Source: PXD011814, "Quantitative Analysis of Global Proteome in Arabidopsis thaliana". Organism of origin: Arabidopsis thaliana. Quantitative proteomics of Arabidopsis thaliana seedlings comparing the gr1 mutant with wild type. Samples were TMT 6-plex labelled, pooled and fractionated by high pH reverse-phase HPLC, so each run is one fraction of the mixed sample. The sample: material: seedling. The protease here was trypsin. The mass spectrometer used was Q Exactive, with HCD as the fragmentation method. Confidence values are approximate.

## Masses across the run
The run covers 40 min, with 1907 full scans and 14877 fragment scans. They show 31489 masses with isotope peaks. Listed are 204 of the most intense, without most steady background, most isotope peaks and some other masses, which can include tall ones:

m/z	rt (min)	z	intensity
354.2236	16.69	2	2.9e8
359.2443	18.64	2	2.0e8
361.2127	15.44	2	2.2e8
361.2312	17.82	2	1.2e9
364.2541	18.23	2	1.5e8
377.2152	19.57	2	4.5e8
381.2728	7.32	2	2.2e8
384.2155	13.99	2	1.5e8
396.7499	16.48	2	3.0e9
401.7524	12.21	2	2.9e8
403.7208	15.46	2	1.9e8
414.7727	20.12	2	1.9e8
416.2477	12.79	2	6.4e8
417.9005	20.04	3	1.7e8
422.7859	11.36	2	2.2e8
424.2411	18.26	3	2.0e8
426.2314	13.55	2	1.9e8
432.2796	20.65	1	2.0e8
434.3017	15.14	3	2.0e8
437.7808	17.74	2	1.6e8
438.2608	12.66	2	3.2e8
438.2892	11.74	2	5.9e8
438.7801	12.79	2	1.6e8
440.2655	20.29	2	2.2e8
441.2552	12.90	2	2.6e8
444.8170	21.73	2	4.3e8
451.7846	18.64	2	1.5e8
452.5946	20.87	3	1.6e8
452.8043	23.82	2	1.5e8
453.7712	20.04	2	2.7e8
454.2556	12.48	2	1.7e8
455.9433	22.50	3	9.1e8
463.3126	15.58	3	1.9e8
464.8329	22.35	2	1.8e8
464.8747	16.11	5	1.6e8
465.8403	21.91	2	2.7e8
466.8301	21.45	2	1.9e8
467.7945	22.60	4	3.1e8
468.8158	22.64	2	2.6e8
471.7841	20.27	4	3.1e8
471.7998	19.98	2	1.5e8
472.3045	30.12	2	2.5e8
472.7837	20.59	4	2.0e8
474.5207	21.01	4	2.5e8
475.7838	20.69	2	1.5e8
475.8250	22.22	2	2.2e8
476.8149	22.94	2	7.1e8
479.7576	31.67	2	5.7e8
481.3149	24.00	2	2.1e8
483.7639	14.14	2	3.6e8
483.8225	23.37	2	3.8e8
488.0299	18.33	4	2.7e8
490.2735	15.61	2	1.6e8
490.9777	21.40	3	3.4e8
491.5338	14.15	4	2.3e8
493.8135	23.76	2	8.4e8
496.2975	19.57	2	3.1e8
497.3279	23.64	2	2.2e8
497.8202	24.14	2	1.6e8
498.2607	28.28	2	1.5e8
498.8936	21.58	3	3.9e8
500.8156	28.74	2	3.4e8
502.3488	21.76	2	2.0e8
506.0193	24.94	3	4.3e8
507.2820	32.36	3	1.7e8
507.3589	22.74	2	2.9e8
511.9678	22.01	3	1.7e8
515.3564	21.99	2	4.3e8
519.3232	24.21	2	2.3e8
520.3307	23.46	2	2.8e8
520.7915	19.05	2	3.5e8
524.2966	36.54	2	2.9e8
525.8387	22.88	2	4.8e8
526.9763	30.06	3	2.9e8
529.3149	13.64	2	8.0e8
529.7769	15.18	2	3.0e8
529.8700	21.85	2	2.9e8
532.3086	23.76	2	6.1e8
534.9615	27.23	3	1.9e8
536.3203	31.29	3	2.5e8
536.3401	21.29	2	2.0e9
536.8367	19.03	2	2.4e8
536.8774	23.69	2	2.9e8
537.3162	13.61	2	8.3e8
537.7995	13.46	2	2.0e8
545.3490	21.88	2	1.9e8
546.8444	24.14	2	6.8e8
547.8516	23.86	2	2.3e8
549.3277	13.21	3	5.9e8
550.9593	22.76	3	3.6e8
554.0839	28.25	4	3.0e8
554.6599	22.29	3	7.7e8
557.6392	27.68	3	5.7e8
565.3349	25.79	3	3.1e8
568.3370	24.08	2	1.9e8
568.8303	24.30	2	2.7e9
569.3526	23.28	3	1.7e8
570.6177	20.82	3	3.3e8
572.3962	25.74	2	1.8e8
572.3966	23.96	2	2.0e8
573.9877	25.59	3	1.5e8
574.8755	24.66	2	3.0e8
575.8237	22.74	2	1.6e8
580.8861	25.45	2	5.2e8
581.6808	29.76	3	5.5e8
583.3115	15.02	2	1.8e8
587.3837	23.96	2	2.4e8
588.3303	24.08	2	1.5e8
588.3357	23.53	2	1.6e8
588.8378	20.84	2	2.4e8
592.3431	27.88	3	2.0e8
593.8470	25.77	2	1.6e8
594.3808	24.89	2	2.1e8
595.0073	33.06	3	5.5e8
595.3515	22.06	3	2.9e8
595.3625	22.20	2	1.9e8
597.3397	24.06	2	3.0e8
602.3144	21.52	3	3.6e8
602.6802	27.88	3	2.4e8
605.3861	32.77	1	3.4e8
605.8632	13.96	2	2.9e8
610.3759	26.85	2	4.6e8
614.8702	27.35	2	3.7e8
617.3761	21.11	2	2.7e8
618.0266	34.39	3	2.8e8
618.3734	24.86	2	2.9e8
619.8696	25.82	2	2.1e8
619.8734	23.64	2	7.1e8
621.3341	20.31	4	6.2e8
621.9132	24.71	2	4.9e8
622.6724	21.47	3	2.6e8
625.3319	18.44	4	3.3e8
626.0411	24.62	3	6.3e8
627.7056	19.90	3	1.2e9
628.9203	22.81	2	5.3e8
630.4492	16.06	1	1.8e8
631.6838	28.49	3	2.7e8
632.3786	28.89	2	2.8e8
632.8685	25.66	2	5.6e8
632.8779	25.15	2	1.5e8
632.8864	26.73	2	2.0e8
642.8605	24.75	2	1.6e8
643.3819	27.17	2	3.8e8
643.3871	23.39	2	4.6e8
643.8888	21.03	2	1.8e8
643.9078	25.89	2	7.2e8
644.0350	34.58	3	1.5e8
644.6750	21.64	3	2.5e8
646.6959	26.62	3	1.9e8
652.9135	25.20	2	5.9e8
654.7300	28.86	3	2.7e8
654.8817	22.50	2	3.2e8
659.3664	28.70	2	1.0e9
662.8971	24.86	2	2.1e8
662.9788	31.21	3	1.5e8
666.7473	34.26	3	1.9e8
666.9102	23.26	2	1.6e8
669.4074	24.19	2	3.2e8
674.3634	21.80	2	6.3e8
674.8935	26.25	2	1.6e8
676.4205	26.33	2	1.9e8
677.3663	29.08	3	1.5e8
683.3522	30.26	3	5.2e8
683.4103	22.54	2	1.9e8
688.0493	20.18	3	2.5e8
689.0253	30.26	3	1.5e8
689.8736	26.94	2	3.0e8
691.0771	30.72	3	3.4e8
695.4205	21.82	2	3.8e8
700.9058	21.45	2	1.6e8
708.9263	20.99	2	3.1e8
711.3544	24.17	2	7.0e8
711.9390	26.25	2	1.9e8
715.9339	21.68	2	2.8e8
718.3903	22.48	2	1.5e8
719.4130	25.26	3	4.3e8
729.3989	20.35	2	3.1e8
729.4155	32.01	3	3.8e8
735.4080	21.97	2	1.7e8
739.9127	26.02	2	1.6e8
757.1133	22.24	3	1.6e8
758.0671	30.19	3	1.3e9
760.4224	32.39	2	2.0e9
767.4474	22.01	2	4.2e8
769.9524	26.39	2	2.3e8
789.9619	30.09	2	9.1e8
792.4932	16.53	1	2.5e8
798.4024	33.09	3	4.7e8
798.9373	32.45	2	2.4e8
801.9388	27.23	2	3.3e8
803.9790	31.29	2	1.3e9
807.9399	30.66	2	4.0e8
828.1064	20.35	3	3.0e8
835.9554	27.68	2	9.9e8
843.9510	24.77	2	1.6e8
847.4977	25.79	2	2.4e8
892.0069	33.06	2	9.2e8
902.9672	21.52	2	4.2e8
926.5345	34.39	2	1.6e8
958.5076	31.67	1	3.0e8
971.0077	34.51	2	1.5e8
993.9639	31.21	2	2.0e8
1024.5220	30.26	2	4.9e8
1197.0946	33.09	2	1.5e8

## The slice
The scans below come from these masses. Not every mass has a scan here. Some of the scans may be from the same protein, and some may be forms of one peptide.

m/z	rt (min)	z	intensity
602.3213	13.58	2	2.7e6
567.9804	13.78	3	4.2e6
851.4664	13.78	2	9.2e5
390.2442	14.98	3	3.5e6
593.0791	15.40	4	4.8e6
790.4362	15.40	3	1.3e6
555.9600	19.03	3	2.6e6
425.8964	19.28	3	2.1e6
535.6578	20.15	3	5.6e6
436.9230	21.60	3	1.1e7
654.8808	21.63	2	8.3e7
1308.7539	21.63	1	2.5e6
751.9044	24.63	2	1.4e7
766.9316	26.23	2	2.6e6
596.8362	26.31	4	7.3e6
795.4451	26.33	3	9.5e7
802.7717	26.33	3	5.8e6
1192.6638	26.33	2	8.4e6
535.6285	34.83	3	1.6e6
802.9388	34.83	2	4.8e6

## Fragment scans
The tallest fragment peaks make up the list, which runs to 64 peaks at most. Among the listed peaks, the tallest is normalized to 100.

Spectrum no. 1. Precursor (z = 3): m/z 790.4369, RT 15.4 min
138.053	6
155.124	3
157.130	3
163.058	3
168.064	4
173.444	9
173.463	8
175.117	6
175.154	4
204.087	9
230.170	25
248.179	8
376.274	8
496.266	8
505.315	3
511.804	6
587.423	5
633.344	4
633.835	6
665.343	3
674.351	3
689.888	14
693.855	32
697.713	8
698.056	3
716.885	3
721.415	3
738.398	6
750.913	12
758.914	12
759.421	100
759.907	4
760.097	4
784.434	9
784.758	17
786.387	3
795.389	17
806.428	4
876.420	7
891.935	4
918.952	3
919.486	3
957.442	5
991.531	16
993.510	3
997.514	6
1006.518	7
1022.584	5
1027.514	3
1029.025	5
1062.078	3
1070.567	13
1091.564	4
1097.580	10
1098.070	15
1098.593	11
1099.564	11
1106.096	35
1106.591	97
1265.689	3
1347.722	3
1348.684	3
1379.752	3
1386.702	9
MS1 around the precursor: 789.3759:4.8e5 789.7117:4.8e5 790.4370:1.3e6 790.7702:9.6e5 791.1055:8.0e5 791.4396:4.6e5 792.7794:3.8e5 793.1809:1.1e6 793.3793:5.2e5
Best hit: (+229.16)-K(+229.16)C(+57.02)EDINEC(+57.02)K(+229.16)EK(+229.16)
Posterior probability: 99%
Source protein: Vacuolar-sorting receptor 4 (VSR4, Q56ZQ3) (or a close relative)
Fragment matches:
138.053	6	?
155.124	3	?
157.130	3	?
163.058	3	?
168.064	4	?
173.444	9	?
173.463	8	?
175.117	6	?
175.154	4	?
204.087	9	?
230.170	25	intact tag
248.179	8	?
376.274	8	y1+
496.266	8	b4++
505.315	3	y2+
511.804	6	y4++
587.423	5	b1+
633.344	4	y6++
633.835	6	?
665.343	3	b7-H2O++
674.351	3	b7++
689.888	14	y7++
693.855	32	?
697.713	8	?
698.056	3	?
716.885	3	?
721.415	3	?
738.398	6	y8-H2O++
750.913	12	?
758.914	12	?
759.421	100	?
759.907	4	?
760.097	4	?
784.434	9	p-H2O+++
784.758	17	p-NH3+++
786.387	3	?
795.389	17	?
806.428	4	?
876.420	7	?
891.935	4	y10++
918.952	3	?
919.486	3	?
957.442	5	?
991.531	16	b4+
993.510	3	?
997.514	6	b10++
1006.518	7	?
1022.584	5	?
1027.514	3	?
1029.025	5	?
1062.078	3	?
1070.567	13	?
1091.564	4	?
1097.580	10	?
1098.070	15	?
1098.593	11	?
1099.564	11	?
1106.096	35	?
1106.591	97	?
1265.689	3	y6+
1347.722	3	?
1348.684	3	?
1379.752	3	?
1386.702	9	?

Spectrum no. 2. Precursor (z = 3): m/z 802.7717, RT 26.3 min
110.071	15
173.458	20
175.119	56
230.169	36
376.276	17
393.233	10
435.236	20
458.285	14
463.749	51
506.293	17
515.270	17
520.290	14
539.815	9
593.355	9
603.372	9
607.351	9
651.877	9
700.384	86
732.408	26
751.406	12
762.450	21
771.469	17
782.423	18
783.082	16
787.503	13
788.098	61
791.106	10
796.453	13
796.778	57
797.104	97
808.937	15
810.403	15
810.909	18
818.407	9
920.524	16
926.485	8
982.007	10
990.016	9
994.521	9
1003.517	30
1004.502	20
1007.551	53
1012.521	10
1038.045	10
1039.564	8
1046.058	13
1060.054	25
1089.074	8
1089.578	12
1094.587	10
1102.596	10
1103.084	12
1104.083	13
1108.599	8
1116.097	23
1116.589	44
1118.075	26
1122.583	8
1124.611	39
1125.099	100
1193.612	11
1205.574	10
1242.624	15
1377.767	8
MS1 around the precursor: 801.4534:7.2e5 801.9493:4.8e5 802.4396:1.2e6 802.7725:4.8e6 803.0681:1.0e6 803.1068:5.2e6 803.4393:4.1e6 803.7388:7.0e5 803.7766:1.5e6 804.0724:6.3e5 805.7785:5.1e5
Best hit: no confident match

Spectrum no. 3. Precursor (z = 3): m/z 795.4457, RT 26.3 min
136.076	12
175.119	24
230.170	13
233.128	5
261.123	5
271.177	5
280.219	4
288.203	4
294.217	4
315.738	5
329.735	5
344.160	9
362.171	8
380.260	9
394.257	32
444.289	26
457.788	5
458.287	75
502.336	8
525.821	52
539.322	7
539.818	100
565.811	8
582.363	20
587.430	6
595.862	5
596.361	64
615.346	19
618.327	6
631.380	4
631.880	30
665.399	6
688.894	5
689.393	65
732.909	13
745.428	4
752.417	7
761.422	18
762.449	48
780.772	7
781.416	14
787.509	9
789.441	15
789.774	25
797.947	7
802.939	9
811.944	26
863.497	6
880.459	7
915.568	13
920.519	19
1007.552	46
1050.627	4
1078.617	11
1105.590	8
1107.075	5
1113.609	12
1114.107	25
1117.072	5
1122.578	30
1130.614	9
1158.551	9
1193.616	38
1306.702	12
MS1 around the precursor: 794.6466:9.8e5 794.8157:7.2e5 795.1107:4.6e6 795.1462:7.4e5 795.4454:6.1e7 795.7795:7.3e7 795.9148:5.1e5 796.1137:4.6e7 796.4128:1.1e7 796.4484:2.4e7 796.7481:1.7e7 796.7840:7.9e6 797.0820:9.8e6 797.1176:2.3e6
Best hit: (+229.16)-K(+229.16)AEQYLADSGTPYTIIR
Posterior probability: 99%
Source protein: Uncharacterized protein At5g02240 (At5g02240, Q94EG6)
Fragment matches:
136.076	12	imm. Y
175.119	24	y1+
230.170	13	intact tag
233.128	5	int. PY-CO
261.123	5	int. PY
271.177	5	y2-NH3+
280.219	4	?
288.203	4	y2+
294.217	4	b1++
315.738	5	?
329.735	5	b2++
344.160	9	int. TPY-H2O
362.171	8	int. TPY
380.260	9	?
394.257	32	b3++
444.289	26	?
457.788	5	?
458.287	75	b4++
502.336	8	y4+
525.821	52	?
539.322	7	?
539.818	100	b5++
565.811	8	?
582.363	20	?
587.430	6	b1+
595.862	5	?
596.361	64	b6++
615.346	19	?
618.327	6	?
631.380	4	?
631.880	30	b7++
665.399	6	y5+
688.894	5	?
689.393	65	b8++
732.909	13	b9++
745.428	4	y6-NH3+
752.417	7	b10-H2O++
761.422	18	b10++
762.449	48	y6+
780.772	7	?
781.416	14	?
787.509	9	b3+
789.441	15	p-H2O+++
789.774	25	p-NH3+++
797.947	7	?
802.939	9	b11-H2O++
811.944	26	b11++
863.497	6	y7+
880.459	7	?
915.568	13	b4+
920.519	19	y8+
1007.552	46	y9+
1050.627	4	?
1078.617	11	?
1105.590	8	?
1107.075	5	?
1113.609	12	?
1114.107	25	?
1117.072	5	?
1122.578	30	y10+
1130.614	9	?
1158.551	9	?
1193.616	38	y11+
1306.702	12	y12+

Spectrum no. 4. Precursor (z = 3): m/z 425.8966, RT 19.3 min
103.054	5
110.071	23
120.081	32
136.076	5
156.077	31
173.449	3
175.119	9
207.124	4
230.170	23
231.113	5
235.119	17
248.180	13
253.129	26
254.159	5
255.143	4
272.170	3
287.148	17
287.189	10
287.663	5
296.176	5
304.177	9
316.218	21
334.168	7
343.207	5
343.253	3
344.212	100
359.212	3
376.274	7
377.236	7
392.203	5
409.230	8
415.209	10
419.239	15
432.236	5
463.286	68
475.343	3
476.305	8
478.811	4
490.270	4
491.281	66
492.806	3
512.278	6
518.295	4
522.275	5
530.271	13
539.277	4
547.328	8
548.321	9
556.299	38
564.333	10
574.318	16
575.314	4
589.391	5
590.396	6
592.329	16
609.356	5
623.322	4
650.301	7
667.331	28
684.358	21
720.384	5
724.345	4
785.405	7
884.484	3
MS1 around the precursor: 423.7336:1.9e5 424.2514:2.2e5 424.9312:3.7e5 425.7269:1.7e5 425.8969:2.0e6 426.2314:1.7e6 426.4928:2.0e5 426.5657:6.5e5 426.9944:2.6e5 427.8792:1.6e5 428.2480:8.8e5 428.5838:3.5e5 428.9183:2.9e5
Best hit: (+229.16)-GGFTQFRPH
Posterior probability: 99%
Source protein: Vacuolar-sorting receptor 4 (VSR4, Q56ZQ3) (or a close relative)
Fragment matches:
103.054	5	?
110.071	23	imm. H
120.081	32	imm. F
136.076	5	?
156.077	31	y1+
173.449	3	?
175.119	9	?
207.124	4	?
230.170	23	intact tag
231.113	5	?
235.119	17	y2-H2O+
248.180	13	?
253.129	26	y2+
254.159	5	int. RP
255.143	4	?
272.170	3	?
287.148	17	?
287.189	10	b1+
287.663	5	?
296.176	5	?
304.177	9	int. FR
316.218	21	a2+
334.168	7	y5-NH3++
343.207	5	?
343.253	3	?
344.212	100	b2+
359.212	3	?
376.274	7	?
377.236	7	?
392.203	5	y3-NH3+
409.230	8	y3+
415.209	10	?
419.239	15	?
432.236	5	int. QFR
463.286	68	a3+
475.343	3	?
476.305	8	?
478.811	4	?
490.270	4	?
491.281	66	b3+
492.806	3	?
512.278	6	b7++
518.295	4	?
522.275	5	?
530.271	13	?
539.277	4	y4-NH3+
547.328	8	?
548.321	9	?
556.299	38	y4+
564.333	10	a4+
574.318	16	b4-H2O+
575.314	4	?
589.391	5	?
590.396	6	?
592.329	16	b4+
609.356	5	?
623.322	4	?
650.301	7	?
667.331	28	y5-NH3+
684.358	21	y5+
720.384	5	b5+
724.345	4	?
785.405	7	y6+
884.484	3	?

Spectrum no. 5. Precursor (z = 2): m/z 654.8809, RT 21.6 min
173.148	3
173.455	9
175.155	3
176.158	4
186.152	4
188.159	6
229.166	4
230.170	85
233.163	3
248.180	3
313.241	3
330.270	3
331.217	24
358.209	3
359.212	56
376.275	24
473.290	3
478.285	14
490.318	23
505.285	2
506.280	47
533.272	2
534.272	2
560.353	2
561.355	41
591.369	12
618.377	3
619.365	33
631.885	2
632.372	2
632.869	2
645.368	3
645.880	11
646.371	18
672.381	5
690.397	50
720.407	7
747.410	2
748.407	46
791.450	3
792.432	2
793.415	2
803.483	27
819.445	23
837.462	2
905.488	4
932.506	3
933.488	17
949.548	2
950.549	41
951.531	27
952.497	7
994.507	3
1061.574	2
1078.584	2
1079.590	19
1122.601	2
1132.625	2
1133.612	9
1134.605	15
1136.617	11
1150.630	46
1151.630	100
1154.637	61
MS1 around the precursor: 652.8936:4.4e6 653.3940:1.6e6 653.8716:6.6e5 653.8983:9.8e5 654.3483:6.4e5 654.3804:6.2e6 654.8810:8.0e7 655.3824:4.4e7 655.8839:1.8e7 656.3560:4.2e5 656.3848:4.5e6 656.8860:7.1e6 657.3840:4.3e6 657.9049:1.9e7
Best hit: (+229.16)-EFIEANK(+229.16)
Posterior probability: 99%
Source protein: NADPH-dependent thioredoxin reductase 3 (NTRC, O22229)
Fragment matches:
173.148	3	?
173.455	9	?
175.155	3	?
176.158	4	?
186.152	4	?
188.159	6	?
229.166	4	?
230.170	85	intact tag
233.163	3	?
248.180	3	?
313.241	3	?
330.270	3	?
331.217	24	a1+
358.209	3	?
359.212	56	b1+
376.275	24	y1+
473.290	3	y2-NH3+
478.285	14	a2+
490.318	23	y2+
505.285	2	?
506.280	47	b2+
533.272	2	?
534.272	2	?
560.353	2	?
561.355	41	y3+
591.369	12	a3+
618.377	3	?
619.365	33	b3+
631.885	2	?
632.372	2	?
632.869	2	?
645.368	3	?
645.880	11	p-H2O++
646.371	18	p-NH3++
672.381	5	y4-H2O+
690.397	50	y4+
720.407	7	a4+
747.410	2	?
748.407	46	b4+
791.450	3	a5+
792.432	2	?
793.415	2	?
803.483	27	y5+
819.445	23	b5+
837.462	2	?
905.488	4	a6+
932.506	3	?
933.488	17	b6+
949.548	2	?
950.549	41	y6+
951.531	27	?
952.497	7	?
994.507	3	?
1061.574	2	?
1078.584	2	?
1079.590	19	?
1122.601	2	?
1132.625	2	?
1133.612	9	?
1134.605	15	?
1136.617	11	?
1150.630	46	?
1151.630	100	?
1154.637	61	?

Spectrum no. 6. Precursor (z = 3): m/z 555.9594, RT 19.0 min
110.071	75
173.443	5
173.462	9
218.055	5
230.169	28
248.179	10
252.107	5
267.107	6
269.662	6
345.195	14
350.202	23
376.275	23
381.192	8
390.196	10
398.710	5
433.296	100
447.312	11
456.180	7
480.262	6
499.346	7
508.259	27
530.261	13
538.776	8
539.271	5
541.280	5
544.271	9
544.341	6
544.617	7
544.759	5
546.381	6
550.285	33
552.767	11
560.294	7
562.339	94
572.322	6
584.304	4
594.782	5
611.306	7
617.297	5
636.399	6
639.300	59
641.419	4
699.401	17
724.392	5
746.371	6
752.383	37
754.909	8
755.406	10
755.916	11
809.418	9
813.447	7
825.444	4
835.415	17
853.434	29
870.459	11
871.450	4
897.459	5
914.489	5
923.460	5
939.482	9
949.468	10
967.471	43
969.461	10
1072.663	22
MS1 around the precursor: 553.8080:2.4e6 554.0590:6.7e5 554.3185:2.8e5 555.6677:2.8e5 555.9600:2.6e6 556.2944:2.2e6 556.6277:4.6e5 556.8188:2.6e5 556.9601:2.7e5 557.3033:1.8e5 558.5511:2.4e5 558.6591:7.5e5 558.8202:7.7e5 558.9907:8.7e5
Best hit: (+229.16)-DYMLTNHEGK(+229.16)
Posterior probability: 99%
Source protein: Pullulanase 1, chloroplastic (PU1, Q8GTR4)
Fragment matches:
110.071	75	imm. H
173.443	5	?
173.462	9	?
218.055	5	?
230.169	28	intact tag
248.179	10	?
252.107	5	int. NH
267.107	6	int. HE
269.662	6	?
345.195	14	b1+
350.202	23	y4++
376.275	23	y1+
381.192	8	?
390.196	10	?
398.710	5	y5-NH3++
433.296	100	y2+
447.312	11	?
456.180	7	?
480.262	6	a2+
499.346	7	?
508.259	27	b2+
530.261	13	?
538.776	8	?
539.271	5	?
541.280	5	?
544.271	9	?
544.341	6	?
544.617	7	?
544.759	5	?
546.381	6	?
550.285	33	p-NH3+++
552.767	11	b7++
560.294	7	?
562.339	94	y3+
572.322	6	?
584.304	4	?
594.782	5	?
611.306	7	a3+
617.297	5	b8++
636.399	6	?
639.300	59	b3+
641.419	4	?
699.401	17	y4+
724.392	5	a4+
746.371	6	?
752.383	37	b4+
754.909	8	?
755.406	10	?
755.916	11	?
809.418	9	?
813.447	7	y5+
825.444	4	?
835.415	17	b5-H2O+
853.434	29	b5+
870.459	11	?
871.450	4	?
897.459	5	y6-NH3+
914.489	5	y6+
923.460	5	?
939.482	9	a6+
949.468	10	b6-H2O+
967.471	43	b6+
969.461	10	?
1072.663	22	?

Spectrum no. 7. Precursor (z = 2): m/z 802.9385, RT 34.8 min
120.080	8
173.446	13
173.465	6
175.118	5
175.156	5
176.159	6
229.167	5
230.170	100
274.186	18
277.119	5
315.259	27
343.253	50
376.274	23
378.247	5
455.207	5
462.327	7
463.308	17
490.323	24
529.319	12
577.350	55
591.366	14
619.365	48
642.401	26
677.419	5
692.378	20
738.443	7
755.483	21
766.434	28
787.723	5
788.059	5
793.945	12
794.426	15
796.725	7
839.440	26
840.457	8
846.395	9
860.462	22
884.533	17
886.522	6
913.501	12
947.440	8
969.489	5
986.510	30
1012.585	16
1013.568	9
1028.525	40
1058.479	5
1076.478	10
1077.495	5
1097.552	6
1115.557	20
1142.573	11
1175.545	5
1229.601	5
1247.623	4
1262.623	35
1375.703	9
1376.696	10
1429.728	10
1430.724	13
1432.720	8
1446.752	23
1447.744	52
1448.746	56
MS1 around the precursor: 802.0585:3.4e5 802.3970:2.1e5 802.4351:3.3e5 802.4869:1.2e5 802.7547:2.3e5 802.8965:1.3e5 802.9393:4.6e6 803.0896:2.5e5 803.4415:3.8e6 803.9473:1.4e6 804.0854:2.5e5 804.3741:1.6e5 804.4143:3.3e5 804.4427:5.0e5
Best hit: (+229.16)-LFEFFDNSK(+229.16)
Posterior probability: 99%
Source protein: hypothetical protein (AT9943_LOCUS22803, A0A7G2FI33)
Fragment matches:
120.080	8	imm. F
173.446	13	?
173.465	6	?
175.118	5	?
175.156	5	?
176.159	6	?
229.167	5	?
230.170	100	intact tag
274.186	18	?
277.119	5	int. FE
315.259	27	a1+
343.253	50	b1+
376.274	23	y1+
378.247	5	?
455.207	5	?
462.327	7	a2+
463.308	17	y2+
490.323	24	b2+
529.319	12	?
577.350	55	y3+
591.366	14	a3+
619.365	48	b3+
642.401	26	?
677.419	5	?
692.378	20	y4+
738.443	7	?
755.483	21	?
766.434	28	b4+
787.723	5	?
788.059	5	?
793.945	12	?
794.426	15	p-NH3++
796.725	7	?
839.440	26	y5+
840.457	8	?
846.395	9	?
860.462	22	?
884.533	17	?
886.522	6	?
913.501	12	b5+
947.440	8	?
969.489	5	y6-NH3+
986.510	30	y6+
1012.585	16	?
1013.568	9	?
1028.525	40	b6+
1058.479	5	?
1076.478	10	?
1077.495	5	?
1097.552	6	y7-H2O+
1115.557	20	y7+
1142.573	11	b7+
1175.545	5	?
1229.601	5	b8+
1247.623	4	?
1262.623	35	y8+
1375.703	9	?
1376.696	10	?
1429.728	10	?
1430.724	13	?
1432.720	8	?
1446.752	23	?
1447.744	52	?
1448.746	56	?

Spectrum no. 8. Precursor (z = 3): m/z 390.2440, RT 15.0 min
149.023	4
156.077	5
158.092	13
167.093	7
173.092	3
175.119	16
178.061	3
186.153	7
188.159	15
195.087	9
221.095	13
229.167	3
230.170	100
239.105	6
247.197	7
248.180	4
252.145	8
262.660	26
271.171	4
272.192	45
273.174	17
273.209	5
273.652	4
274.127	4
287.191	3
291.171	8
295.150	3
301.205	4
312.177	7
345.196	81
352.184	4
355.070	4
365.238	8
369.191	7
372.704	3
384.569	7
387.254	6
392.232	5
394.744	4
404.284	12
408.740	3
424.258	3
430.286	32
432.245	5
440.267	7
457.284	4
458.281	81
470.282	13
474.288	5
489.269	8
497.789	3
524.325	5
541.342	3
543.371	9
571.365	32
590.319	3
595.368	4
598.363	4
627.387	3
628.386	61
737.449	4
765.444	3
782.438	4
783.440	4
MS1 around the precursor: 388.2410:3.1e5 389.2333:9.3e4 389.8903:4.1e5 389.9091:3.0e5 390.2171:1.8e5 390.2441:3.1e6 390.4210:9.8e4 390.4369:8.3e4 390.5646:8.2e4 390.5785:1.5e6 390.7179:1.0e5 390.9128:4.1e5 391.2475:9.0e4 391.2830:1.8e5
Best hit: unassigned

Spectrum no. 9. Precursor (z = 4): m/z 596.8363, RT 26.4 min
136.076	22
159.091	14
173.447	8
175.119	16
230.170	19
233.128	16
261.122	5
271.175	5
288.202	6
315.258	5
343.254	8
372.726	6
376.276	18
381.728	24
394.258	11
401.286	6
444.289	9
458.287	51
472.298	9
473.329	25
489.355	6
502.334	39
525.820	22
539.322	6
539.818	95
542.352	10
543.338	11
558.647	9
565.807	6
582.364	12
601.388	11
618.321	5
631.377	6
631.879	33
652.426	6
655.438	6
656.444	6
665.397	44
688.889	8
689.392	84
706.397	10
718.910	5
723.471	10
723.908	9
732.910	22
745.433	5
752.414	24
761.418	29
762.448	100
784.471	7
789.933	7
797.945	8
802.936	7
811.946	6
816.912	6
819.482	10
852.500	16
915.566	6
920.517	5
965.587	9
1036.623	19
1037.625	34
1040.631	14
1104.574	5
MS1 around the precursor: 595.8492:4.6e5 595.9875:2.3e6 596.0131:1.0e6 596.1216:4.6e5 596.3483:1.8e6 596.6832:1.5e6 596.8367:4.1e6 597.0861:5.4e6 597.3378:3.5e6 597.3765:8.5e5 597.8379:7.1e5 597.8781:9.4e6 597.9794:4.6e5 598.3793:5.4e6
Same neutral mass as scan 3, at another charge and at about the same time. The peaks in common include scan 3's b10++, b11++, y1+, y2+, y4+, y5+, y6+ and y8+.
Best hit: (+229.16)-K(+229.16)AEQYLADSGTPYTIIR
Posterior probability: 99%
Source protein: Uncharacterized protein At5g02240 (At5g02240, Q94EG6)
Fragment matches:
136.076	22	imm. Y
159.091	14	?
173.447	8	?
175.119	16	y1+
230.170	19	intact tag
233.128	16	int. PY-CO
261.122	5	int. PY
271.175	5	y2-NH3+
288.202	6	y2+
315.258	5	?
343.254	8	?
372.726	6	y6-H2O++
376.276	18	?
381.728	24	y6++
394.258	11	b3++
401.286	6	y3+
444.289	9	?
458.287	51	b4++
472.298	9	?
473.329	25	?
489.355	6	?
502.334	39	y4+
525.820	22	?
539.322	6	?
539.818	95	b5++
542.352	10	?
543.338	11	?
558.647	9	?
565.807	6	?
582.364	12	?
601.388	11	?
618.321	5	?
631.377	6	?
631.879	33	b7++
652.426	6	?
655.438	6	?
656.444	6	?
665.397	44	y5+
688.889	8	?
689.392	84	b8++
706.397	10	?
718.910	5	?
723.471	10	?
723.908	9	b9-H2O++
732.910	22	b9++
745.433	5	?
752.414	24	b10-H2O++
761.418	29	b10++
762.448	100	y6+
784.471	7	?
789.933	7	?
797.945	8	?
802.936	7	b11-H2O++
811.946	6	b11++
816.912	6	?
819.482	10	?
852.500	16	?
915.566	6	b4+
920.517	5	y8+
965.587	9	?
1036.623	19	?
1037.625	34	?
1040.631	14	?
1104.574	5	y10-H2O+
Apparently also in the isolation window: (+229.16)-NVVIEQSWGAPK(+229.16), 3+, precursor 596.01. Ions: 376.28 is y1+, 473.33 is y2+, 542.35 is b3+, 601.39 is y4+, 655.44 is b4+, 784.47 is b5+

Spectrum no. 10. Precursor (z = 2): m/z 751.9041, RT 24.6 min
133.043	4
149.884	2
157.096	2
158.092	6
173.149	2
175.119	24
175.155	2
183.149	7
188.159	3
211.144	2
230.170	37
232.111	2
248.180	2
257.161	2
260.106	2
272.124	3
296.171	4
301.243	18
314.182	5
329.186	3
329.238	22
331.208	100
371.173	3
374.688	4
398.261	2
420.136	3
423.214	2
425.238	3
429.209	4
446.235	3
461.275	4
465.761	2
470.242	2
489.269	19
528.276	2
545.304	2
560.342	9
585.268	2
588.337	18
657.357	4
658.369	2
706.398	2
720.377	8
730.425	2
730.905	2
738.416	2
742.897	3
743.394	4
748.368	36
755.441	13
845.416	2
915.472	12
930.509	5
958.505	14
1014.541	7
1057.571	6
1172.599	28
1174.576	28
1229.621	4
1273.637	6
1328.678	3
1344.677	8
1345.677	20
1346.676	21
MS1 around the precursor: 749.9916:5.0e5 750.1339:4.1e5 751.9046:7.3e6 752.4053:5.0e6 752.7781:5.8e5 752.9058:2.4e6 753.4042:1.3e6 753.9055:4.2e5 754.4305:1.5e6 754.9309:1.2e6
Best hit: (+229.16)-VC(+57.02)VC(+57.02)PIVDGVR
Posterior probability: 99%
Source protein: Vacuolar-sorting receptor 4 (VSR4, Q56ZQ3)
Fragment matches:
133.043	4	imm. C(cam)
149.884	2	?
157.096	2	int. GV
158.092	6	y1-NH3+
173.149	2	?
175.119	24	y1+
175.155	2	?
183.149	7	int. PI-CO
188.159	3	?
211.144	2	int. PI
230.170	37	intact tag
232.111	2	int. C(+57.02)V-CO
248.180	2	?
257.161	2	y2-NH3+
260.106	2	int. C(+57.02)V
272.124	3	int. VDG
296.171	4	?
301.243	18	a1+
314.182	5	y3-NH3+
329.186	3	?
329.238	22	b1+
331.208	100	y3+
371.173	3	int. C(+57.02)PI
374.688	4	?
398.261	2	?
420.136	3	int. C(+57.02)VC(+57.02)
423.214	2	?
425.238	3	int. PIVD
429.209	4	y4-NH3+
446.235	3	y4+
461.275	4	a2+
465.761	2	?
470.242	2	int. VC(+57.02)PI
489.269	19	b2+
528.276	2	y5-NH3+
545.304	2	y5+
560.342	9	a3+
585.268	2	?
588.337	18	b3+
657.357	4	?
658.369	2	?
706.398	2	?
720.377	8	a4+
730.425	2	?
730.905	2	?
738.416	2	y7-NH3+
742.897	3	p-H2O++
743.394	4	p-NH3++
748.368	36	b4+
755.441	13	y7+
845.416	2	b5+
915.472	12	y8+
930.509	5	a6+
958.505	14	b6+
1014.541	7	y9+
1057.571	6	b7+
1172.599	28	b8+
1174.576	28	y10+
1229.621	4	b9+
1273.637	6	?
1328.678	3	b10+
1344.677	8	?
1345.677	20	?
1346.676	21	?

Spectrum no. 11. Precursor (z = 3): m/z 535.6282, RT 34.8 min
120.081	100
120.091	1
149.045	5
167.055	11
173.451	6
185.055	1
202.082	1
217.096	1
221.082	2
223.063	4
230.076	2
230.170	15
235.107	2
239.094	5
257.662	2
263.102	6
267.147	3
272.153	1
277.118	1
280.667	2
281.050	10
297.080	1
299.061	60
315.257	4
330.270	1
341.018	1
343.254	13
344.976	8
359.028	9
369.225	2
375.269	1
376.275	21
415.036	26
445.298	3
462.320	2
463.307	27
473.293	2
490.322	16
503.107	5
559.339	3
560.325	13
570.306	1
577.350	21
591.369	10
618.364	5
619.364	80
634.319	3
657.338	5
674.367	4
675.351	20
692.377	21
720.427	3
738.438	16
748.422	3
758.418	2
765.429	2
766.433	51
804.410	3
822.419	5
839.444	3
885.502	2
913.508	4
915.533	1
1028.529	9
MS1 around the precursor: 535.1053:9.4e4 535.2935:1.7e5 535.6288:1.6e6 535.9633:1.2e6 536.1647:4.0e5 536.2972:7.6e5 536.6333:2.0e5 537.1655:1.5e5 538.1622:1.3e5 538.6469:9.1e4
The same neutral mass as scan 7, at another charge and at about the same time. Shared peaks include that scan's b4+, b5+, b6+, y1+, y2+, y3+, y4+ and y5+.
Best hit: (+229.16)-LFEFFDNSK(+229.16)
Posterior probability: 99%
Source protein: hypothetical protein (AT9943_LOCUS22803, A0A7G2FI33)
Fragment matches:
120.081	100	imm. F
120.091	1	?
149.045	5	?
167.055	11	?
173.451	6	?
185.055	1	?
202.082	1	int. NS
217.096	1	?
221.082	2	?
223.063	4	?
230.076	2	int. DN
230.170	15	intact tag
235.107	2	int. FD-CO
239.094	5	?
257.662	2	?
263.102	6	int. FD
267.147	3	?
272.153	1	?
277.118	1	int. FE
280.667	2	y3-NH3++
281.050	10	?
297.080	1	?
299.061	60	?
315.257	4	a1+
330.270	1	?
341.018	1	?
343.254	13	b1+
344.976	8	?
359.028	9	?
369.225	2	?
375.269	1	?
376.275	21	y1+
415.036	26	?
445.298	3	y2-H2O+
462.320	2	?
463.307	27	y2+
473.293	2	?
490.322	16	b2+
503.107	5	?
559.339	3	y3-H2O+
560.325	13	y3-NH3+
570.306	1	?
577.350	21	y3+
591.369	10	a3+
618.364	5	?
619.364	80	b3+
634.319	3	?
657.338	5	?
674.367	4	y4-H2O+
675.351	20	y4-NH3+
692.377	21	y4+
720.427	3	?
738.438	16	a4+
748.422	3	b4-H2O+
758.418	2	?
765.429	2	?
766.433	51	b4+
804.410	3	?
822.419	5	y5-NH3+
839.444	3	y5+
885.502	2	a5+
913.508	4	b5+
915.533	1	?
1028.529	9	b6+

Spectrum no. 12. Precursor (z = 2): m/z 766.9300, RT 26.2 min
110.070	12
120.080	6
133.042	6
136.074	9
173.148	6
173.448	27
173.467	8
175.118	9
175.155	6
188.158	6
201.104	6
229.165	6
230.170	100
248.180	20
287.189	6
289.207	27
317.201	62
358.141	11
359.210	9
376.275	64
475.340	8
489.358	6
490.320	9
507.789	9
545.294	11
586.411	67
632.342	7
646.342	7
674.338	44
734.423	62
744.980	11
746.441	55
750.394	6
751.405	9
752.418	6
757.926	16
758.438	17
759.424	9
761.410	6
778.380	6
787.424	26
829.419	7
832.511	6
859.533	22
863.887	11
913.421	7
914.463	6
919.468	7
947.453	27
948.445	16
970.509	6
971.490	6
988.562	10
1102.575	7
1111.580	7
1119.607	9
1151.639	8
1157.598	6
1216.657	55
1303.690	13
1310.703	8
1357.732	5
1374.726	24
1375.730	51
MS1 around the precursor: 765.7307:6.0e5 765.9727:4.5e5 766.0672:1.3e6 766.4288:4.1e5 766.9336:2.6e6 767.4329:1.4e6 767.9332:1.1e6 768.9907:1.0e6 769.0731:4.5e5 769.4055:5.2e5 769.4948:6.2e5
Best hit: (+229.16)-SPMEIC(+57.02)PLK(+229.16)
Posterior probability: 99%
Source protein: Pullulanase 1, chloroplastic (PU1, Q8GTR4)
Fragment matches:
110.070	12	?
120.080	6	?
133.042	6	imm. C(cam)
136.074	9	?
173.148	6	?
173.448	27	?
173.467	8	?
175.118	9	?
175.155	6	?
188.158	6	?
201.104	6	?
229.165	6	?
230.170	100	intact tag
248.180	20	?
287.189	6	?
289.207	27	a1+
317.201	62	b1+
358.141	11	int. PME
359.210	9	?
376.275	64	y1+
475.340	8	?
489.358	6	y2+
490.320	9	?
507.789	9	?
545.294	11	b3+
586.411	67	y3+
632.342	7	?
646.342	7	a4+
674.338	44	b4+
734.423	62	?
744.980	11	?
746.441	55	y4+
750.394	6	?
751.405	9	?
752.418	6	?
757.926	16	p-H2O++
758.438	17	?
759.424	9	a5+
761.410	6	?
778.380	6	?
787.424	26	b5+
829.419	7	?
832.511	6	?
859.533	22	y5+
863.887	11	?
913.421	7	?
914.463	6	?
919.468	7	?
947.453	27	b6+
948.445	16	?
970.509	6	?
971.490	6	?
988.562	10	y6+
1102.575	7	y7-NH3+
1111.580	7	?
1119.607	9	y7+
1151.639	8	?
1157.598	6	b8+
1216.657	55	y8+
1303.690	13	?
1310.703	8	?
1357.732	5	?
1374.726	24	?
1375.730	51	?

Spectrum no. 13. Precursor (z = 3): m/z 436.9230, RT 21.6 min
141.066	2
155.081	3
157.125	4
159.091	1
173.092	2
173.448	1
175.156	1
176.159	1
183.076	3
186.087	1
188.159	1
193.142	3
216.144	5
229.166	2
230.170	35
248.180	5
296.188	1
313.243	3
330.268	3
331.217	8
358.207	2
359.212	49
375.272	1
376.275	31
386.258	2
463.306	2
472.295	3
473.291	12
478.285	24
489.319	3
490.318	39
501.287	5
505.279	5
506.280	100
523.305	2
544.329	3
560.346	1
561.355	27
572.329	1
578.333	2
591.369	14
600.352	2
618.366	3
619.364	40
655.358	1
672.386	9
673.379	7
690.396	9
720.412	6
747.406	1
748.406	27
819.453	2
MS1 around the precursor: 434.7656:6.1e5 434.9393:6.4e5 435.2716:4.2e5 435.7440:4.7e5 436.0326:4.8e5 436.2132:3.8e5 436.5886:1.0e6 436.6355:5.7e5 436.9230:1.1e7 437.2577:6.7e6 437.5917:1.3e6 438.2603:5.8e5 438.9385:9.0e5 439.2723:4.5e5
Same neutral mass as scan 5, in a different charge state and at about the same time. Shared peaks include that scan's b1+, b2+, b3+, b4+, y1+, y2+, y3+ and y4+.
Best hit: (+229.16)-EFIEANK(+229.16)
Posterior probability: 99%
Source protein: NADPH-dependent thioredoxin reductase 3 (NTRC, O22229)
Fragment matches:
141.066	2	?
155.081	3	?
157.125	4	?
159.091	1	?
173.092	2	?
173.448	1	?
175.156	1	?
176.159	1	?
183.076	3	?
186.087	1	int. AN
188.159	1	?
193.142	3	?
216.144	5	?
229.166	2	?
230.170	35	intact tag
248.180	5	?
296.188	1	?
313.243	3	?
330.268	3	?
331.217	8	a1+
358.207	2	?
359.212	49	b1+
375.272	1	?
376.275	31	y1+
386.258	2	?
463.306	2	?
472.295	3	?
473.291	12	y2-NH3+
478.285	24	a2+
489.319	3	?
490.318	39	y2+
501.287	5	?
505.279	5	?
506.280	100	b2+
523.305	2	?
544.329	3	y3-NH3+
560.346	1	?
561.355	27	y3+
572.329	1	?
578.333	2	?
591.369	14	a3+
600.352	2	?
618.366	3	?
619.364	40	b3+
655.358	1	?
672.386	9	y4-H2O+
673.379	7	?
690.396	9	y4+
720.412	6	a4+
747.406	1	?
748.406	27	b4+
819.453	2	?

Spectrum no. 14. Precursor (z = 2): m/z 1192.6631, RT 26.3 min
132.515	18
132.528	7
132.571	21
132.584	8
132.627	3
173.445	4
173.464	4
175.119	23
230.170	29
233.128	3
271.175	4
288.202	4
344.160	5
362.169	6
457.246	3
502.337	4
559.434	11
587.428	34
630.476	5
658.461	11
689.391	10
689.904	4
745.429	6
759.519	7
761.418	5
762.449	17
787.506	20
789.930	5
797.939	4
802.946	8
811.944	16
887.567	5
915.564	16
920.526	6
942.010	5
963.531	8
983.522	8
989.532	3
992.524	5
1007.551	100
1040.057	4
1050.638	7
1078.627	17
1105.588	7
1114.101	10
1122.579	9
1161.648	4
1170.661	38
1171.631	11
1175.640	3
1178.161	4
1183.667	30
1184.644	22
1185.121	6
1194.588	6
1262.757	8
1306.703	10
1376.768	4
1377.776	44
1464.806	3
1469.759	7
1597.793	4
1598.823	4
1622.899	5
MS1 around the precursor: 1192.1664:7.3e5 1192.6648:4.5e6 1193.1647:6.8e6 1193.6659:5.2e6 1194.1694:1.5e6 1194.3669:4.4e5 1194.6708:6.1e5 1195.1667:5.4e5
The same neutral mass as scan 3, in a different charge state and at about the same time. The peaks in common include scan 3's y1+, y2+, y4+, y6+, y8+, y9+, y10+ and y12+.
Best hit: (+229.16)-K(+229.16)AEQYLADSGTPYTIIR
Posterior probability: 99%
Source protein: Uncharacterized protein At5g02240 (At5g02240, Q94EG6)
Fragment matches:
132.515	18	?
132.528	7	?
132.571	21	?
132.584	8	?
132.627	3	?
173.445	4	?
173.464	4	?
175.119	23	y1+
230.170	29	intact tag
233.128	3	?
271.175	4	y2-NH3+
288.202	4	y2+
344.160	5	int. TPY-H2O
362.169	6	int. TPY
457.246	3	?
502.337	4	y4+
559.434	11	a1+
587.428	34	b1+
630.476	5	a2+
658.461	11	b2+
689.391	10	b8++
689.904	4	?
745.429	6	y6-NH3+
759.519	7	a3+
761.418	5	b10++
762.449	17	y6+
787.506	20	b3+
789.930	5	?
797.939	4	?
802.946	8	?
811.944	16	b11++
887.567	5	a4+
915.564	16	b4+
920.526	6	y8+
942.010	5	?
963.531	8	?
983.522	8	b14-H2O++
989.532	3	y9-H2O+
992.524	5	b14++
1007.551	100	y9+
1040.057	4	b15-H2O++
1050.638	7	a5+
1078.627	17	b5+
1105.588	7	?
1114.101	10	?
1122.579	9	y10+
1161.648	4	?
1170.661	38	?
1171.631	11	?
1175.640	3	?
1178.161	4	?
1183.667	30	p-H2O++
1184.644	22	?
1185.121	6	?
1194.588	6	?
1262.757	8	b7+
1306.703	10	y12+
1376.768	4	?
1377.776	44	b8+
1464.806	3	b9+
1469.759	7	y13+
1597.793	4	?
1598.823	4	?
1622.899	5	?

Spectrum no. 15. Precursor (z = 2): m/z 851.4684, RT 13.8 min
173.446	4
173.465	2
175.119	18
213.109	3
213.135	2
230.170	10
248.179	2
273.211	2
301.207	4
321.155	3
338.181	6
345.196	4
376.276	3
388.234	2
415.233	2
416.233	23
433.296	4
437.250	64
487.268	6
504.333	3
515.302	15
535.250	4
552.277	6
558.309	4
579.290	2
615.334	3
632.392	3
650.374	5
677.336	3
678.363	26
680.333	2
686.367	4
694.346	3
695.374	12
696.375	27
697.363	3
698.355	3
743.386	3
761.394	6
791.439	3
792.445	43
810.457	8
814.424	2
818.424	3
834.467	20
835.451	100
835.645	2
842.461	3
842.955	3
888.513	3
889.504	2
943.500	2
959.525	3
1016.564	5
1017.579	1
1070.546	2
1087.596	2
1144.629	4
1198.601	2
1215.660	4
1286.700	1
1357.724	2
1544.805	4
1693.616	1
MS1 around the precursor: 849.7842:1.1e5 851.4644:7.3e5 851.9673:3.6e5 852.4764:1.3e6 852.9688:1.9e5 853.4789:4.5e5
Best hit: (+229.16)-DAAAGAGAGAQQAGK(+229.16)
Posterior probability: 99%
Source protein: Stress-induced protein KIN1 (KIN1, P18612)
Fragment matches:
173.446	4	?
173.465	2	?
175.119	18	?
213.109	3	?
213.135	2	?
230.170	10	intact tag
248.179	2	?
273.211	2	?
301.207	4	?
321.155	3	?
338.181	6	?
345.196	4	b1+
376.276	3	y1+
388.234	2	a2+
415.233	2	?
416.233	23	b2+
433.296	4	y2+
437.250	64	?
487.268	6	b3+
504.333	3	y3+
515.302	15	?
535.250	4	?
552.277	6	?
558.309	4	b4+
579.290	2	?
615.334	3	b5+
632.392	3	y4+
650.374	5	?
677.336	3	?
678.363	26	?
680.333	2	?
686.367	4	b6+
694.346	3	?
695.374	12	?
696.375	27	?
697.363	3	?
698.355	3	?
743.386	3	b7+
761.394	6	?
791.439	3	?
792.445	43	?
810.457	8	?
814.424	2	b8+
818.424	3	?
834.467	20	?
835.451	100	?
835.645	2	?
842.461	3	p-H2O++
842.955	3	p-NH3++
888.513	3	y7+
889.504	2	?
943.500	2	?
959.525	3	?
1016.564	5	y9+
1017.579	1	?
1070.546	2	b11+
1087.596	2	y10+
1144.629	4	y11+
1198.601	2	b12+
1215.660	4	y12+
1286.700	1	y13+
1357.724	2	y14+
1544.805	4	?
1693.616	1	?

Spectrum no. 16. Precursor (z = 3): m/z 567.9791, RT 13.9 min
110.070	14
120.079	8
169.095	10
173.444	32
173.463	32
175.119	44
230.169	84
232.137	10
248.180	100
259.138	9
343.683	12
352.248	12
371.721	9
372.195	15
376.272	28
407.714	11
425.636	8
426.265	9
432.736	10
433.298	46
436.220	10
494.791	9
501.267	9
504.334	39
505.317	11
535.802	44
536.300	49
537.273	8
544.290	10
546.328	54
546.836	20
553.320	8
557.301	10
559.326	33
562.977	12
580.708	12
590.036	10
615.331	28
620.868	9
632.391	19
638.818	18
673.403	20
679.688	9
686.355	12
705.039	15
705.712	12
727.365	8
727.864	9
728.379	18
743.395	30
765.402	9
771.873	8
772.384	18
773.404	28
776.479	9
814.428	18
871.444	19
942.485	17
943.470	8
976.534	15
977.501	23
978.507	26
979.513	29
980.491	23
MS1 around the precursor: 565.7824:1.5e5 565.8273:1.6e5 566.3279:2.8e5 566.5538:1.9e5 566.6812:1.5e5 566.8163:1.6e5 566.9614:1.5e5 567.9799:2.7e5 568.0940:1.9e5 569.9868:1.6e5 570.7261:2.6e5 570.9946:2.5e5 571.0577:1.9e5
The same neutral mass as scan 15, in a different charge state and at about the same time. Recurring here: that scan's b5+, b6+, b7+, b8+, y1+, y2+, y3+ and y4+.
Best hit: (+229.16)-DAAAGAGAGAQQAGK(+229.16)
Posterior probability: 99%
Source protein: Stress-induced protein KIN1 (KIN1, P18612)
Fragment matches:
110.070	14	?
120.079	8	?
169.095	10	?
173.444	32	?
173.463	32	?
175.119	44	?
230.169	84	intact tag
232.137	10	?
248.180	100	?
259.138	9	?
343.683	12	?
352.248	12	?
371.721	9	?
372.195	15	?
376.272	28	y1+
407.714	11	?
425.636	8	?
426.265	9	?
432.736	10	?
433.298	46	y2+
436.220	10	?
494.791	9	?
501.267	9	?
504.334	39	y3+
505.317	11	?
535.802	44	y10-NH3++
536.300	49	y10-NH3++ isotope
537.273	8	?
544.290	10	?
546.328	54	?
546.836	20	?
553.320	8	?
557.301	10	?
559.326	33	?
562.977	12	?
580.708	12	?
590.036	10	?
615.331	28	b5+
620.868	9	?
632.391	19	y4+
638.818	18	?
673.403	20	?
679.688	9	?
686.355	12	b6+
705.039	15	?
705.712	12	?
727.365	8	?
727.864	9	?
728.379	18	?
743.395	30	b7+
765.402	9	?
771.873	8	?
772.384	18	?
773.404	28	?
776.479	9	?
814.428	18	b8+
871.444	19	b9+
942.485	17	b10+
943.470	8	?
976.534	15	?
977.501	23	?
978.507	26	?
979.513	29	?
980.491	23	?

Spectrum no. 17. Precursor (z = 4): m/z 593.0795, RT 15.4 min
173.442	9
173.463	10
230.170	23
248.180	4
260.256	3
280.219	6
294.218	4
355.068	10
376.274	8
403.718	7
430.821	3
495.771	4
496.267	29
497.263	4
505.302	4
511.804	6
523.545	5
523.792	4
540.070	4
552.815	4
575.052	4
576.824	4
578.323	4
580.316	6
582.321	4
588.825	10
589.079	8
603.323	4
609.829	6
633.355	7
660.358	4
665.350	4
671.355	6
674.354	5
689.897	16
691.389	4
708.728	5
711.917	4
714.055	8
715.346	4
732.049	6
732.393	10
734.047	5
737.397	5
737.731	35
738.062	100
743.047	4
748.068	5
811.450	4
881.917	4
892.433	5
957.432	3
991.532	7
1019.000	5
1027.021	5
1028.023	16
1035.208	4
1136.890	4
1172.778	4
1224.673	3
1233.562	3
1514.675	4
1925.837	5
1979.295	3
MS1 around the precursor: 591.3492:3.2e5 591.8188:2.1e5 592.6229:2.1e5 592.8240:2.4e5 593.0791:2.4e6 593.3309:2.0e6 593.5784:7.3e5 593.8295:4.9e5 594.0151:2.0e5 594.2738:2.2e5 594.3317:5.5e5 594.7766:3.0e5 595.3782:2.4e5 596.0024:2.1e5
Same neutral mass as scan 1, at another charge and at about the same time. The peaks in common include that scan's b4+, b4++, b7++, y1+, y4++, y6++ and y7++.
Best hit: (+229.16)-K(+229.16)C(+57.02)EDINEC(+57.02)K(+229.16)EK(+229.16)
Posterior probability: 99%
Source protein: Vacuolar-sorting receptor 4 (VSR4, Q56ZQ3) (or a close relative)
Fragment matches:
173.442	9	?
173.463	10	?
230.170	23	intact tag
248.180	4	?
260.256	3	?
280.219	6	?
294.218	4	b1++
355.068	10	?
376.274	8	y1+
403.718	7	?
430.821	3	?
495.771	4	?
496.267	29	b4++
497.263	4	?
505.302	4	?
511.804	6	y4++
523.545	5	?
523.792	4	?
540.070	4	?
552.815	4	b5++
575.052	4	?
576.824	4	?
578.323	4	?
580.316	6	?
582.321	4	?
588.825	10	p-NH3++++
589.079	8	p-NH3++++ isotope
603.323	4	?
609.829	6	b6++
633.355	7	y6++
660.358	4	?
665.350	4	b10+++
671.355	6	?
674.354	5	b7++
689.897	16	y7++
691.389	4	?
708.728	5	?
711.917	4	?
714.055	8	?
715.346	4	?
732.049	6	?
732.393	10	?
734.047	5	?
737.397	5	?
737.731	35	?
738.062	100	?
743.047	4	?
748.068	5	?
811.450	4	?
881.917	4	?
892.433	5	?
957.432	3	?
991.532	7	b4+
1019.000	5	?
1027.021	5	?
1028.023	16	?
1035.208	4	?
1136.890	4	?
1172.778	4	?
1224.673	3	?
1233.562	3	?
1514.675	4	?
1925.837	5	?
1979.295	3	?

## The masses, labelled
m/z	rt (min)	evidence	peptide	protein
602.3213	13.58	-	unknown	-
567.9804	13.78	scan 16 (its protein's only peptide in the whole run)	(+229.16)-DAAAGAGAGAQQAGK(+229.16)	KIN1 (rests on one peptide)
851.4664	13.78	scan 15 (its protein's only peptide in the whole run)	(+229.16)-DAAAGAGAGAQQAGK(+229.16)	KIN1 (rests on one peptide)
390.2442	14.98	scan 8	unknown	-
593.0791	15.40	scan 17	(+229.16)-K(+229.16)C(+57.02)EDINEC(+57.02)K(+229.16)EK(+229.16)	VSR4 (or a close relative)
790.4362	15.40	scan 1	(+229.16)-K(+229.16)C(+57.02)EDINEC(+57.02)K(+229.16)EK(+229.16)	VSR4 (or a close relative)
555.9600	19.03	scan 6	(+229.16)-DYMLTNHEGK(+229.16)	PU1
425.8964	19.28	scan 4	(+229.16)-GGFTQFRPH	VSR4 (or a close relative)
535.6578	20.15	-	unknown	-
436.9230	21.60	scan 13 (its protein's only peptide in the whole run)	(+229.16)-EFIEANK(+229.16)	NTRC (rests on one peptide)
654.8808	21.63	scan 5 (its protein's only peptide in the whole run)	(+229.16)-EFIEANK(+229.16)	NTRC (rests on one peptide)
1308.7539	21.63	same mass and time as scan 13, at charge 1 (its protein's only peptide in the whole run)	(+229.16)-EFIEANK(+229.16)	NTRC (rests on one peptide)
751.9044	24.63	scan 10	(+229.16)-VC(+57.02)VC(+57.02)PIVDGVR	VSR4
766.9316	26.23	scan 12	(+229.16)-SPMEIC(+57.02)PLK(+229.16)	PU1
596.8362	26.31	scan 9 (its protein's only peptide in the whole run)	(+229.16)-K(+229.16)AEQYLADSGTPYTIIR	At5g02240 (rests on one peptide)
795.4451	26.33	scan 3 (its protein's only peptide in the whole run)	(+229.16)-K(+229.16)AEQYLADSGTPYTIIR	At5g02240 (rests on one peptide)
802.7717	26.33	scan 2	unknown	-
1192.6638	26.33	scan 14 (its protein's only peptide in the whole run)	(+229.16)-K(+229.16)AEQYLADSGTPYTIIR	At5g02240 (rests on one peptide)
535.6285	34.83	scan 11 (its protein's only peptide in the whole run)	(+229.16)-LFEFFDNSK(+229.16)	hypothetical protein (A0A7G2FI33) (rests on one peptide)
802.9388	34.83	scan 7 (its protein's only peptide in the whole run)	(+229.16)-LFEFFDNSK(+229.16)	hypothetical protein (A0A7G2FI33) (rests on one peptide)

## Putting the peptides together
- Scans 1, 4, 10 and 17: 3 peptides of Vacuolar-sorting receptor 4 (VSR4, Q56ZQ3). These scans cover residues 227-235, 446-456 and 514-524 of its 628 residues. 2 of the peptides could also come from a close relative.
- Scans 6 and 12: 2 peptides of Pullulanase 1, chloroplastic (PU1, Q8GTR4). These scans cover residues 241-249 and 680-689 of its 965 residues.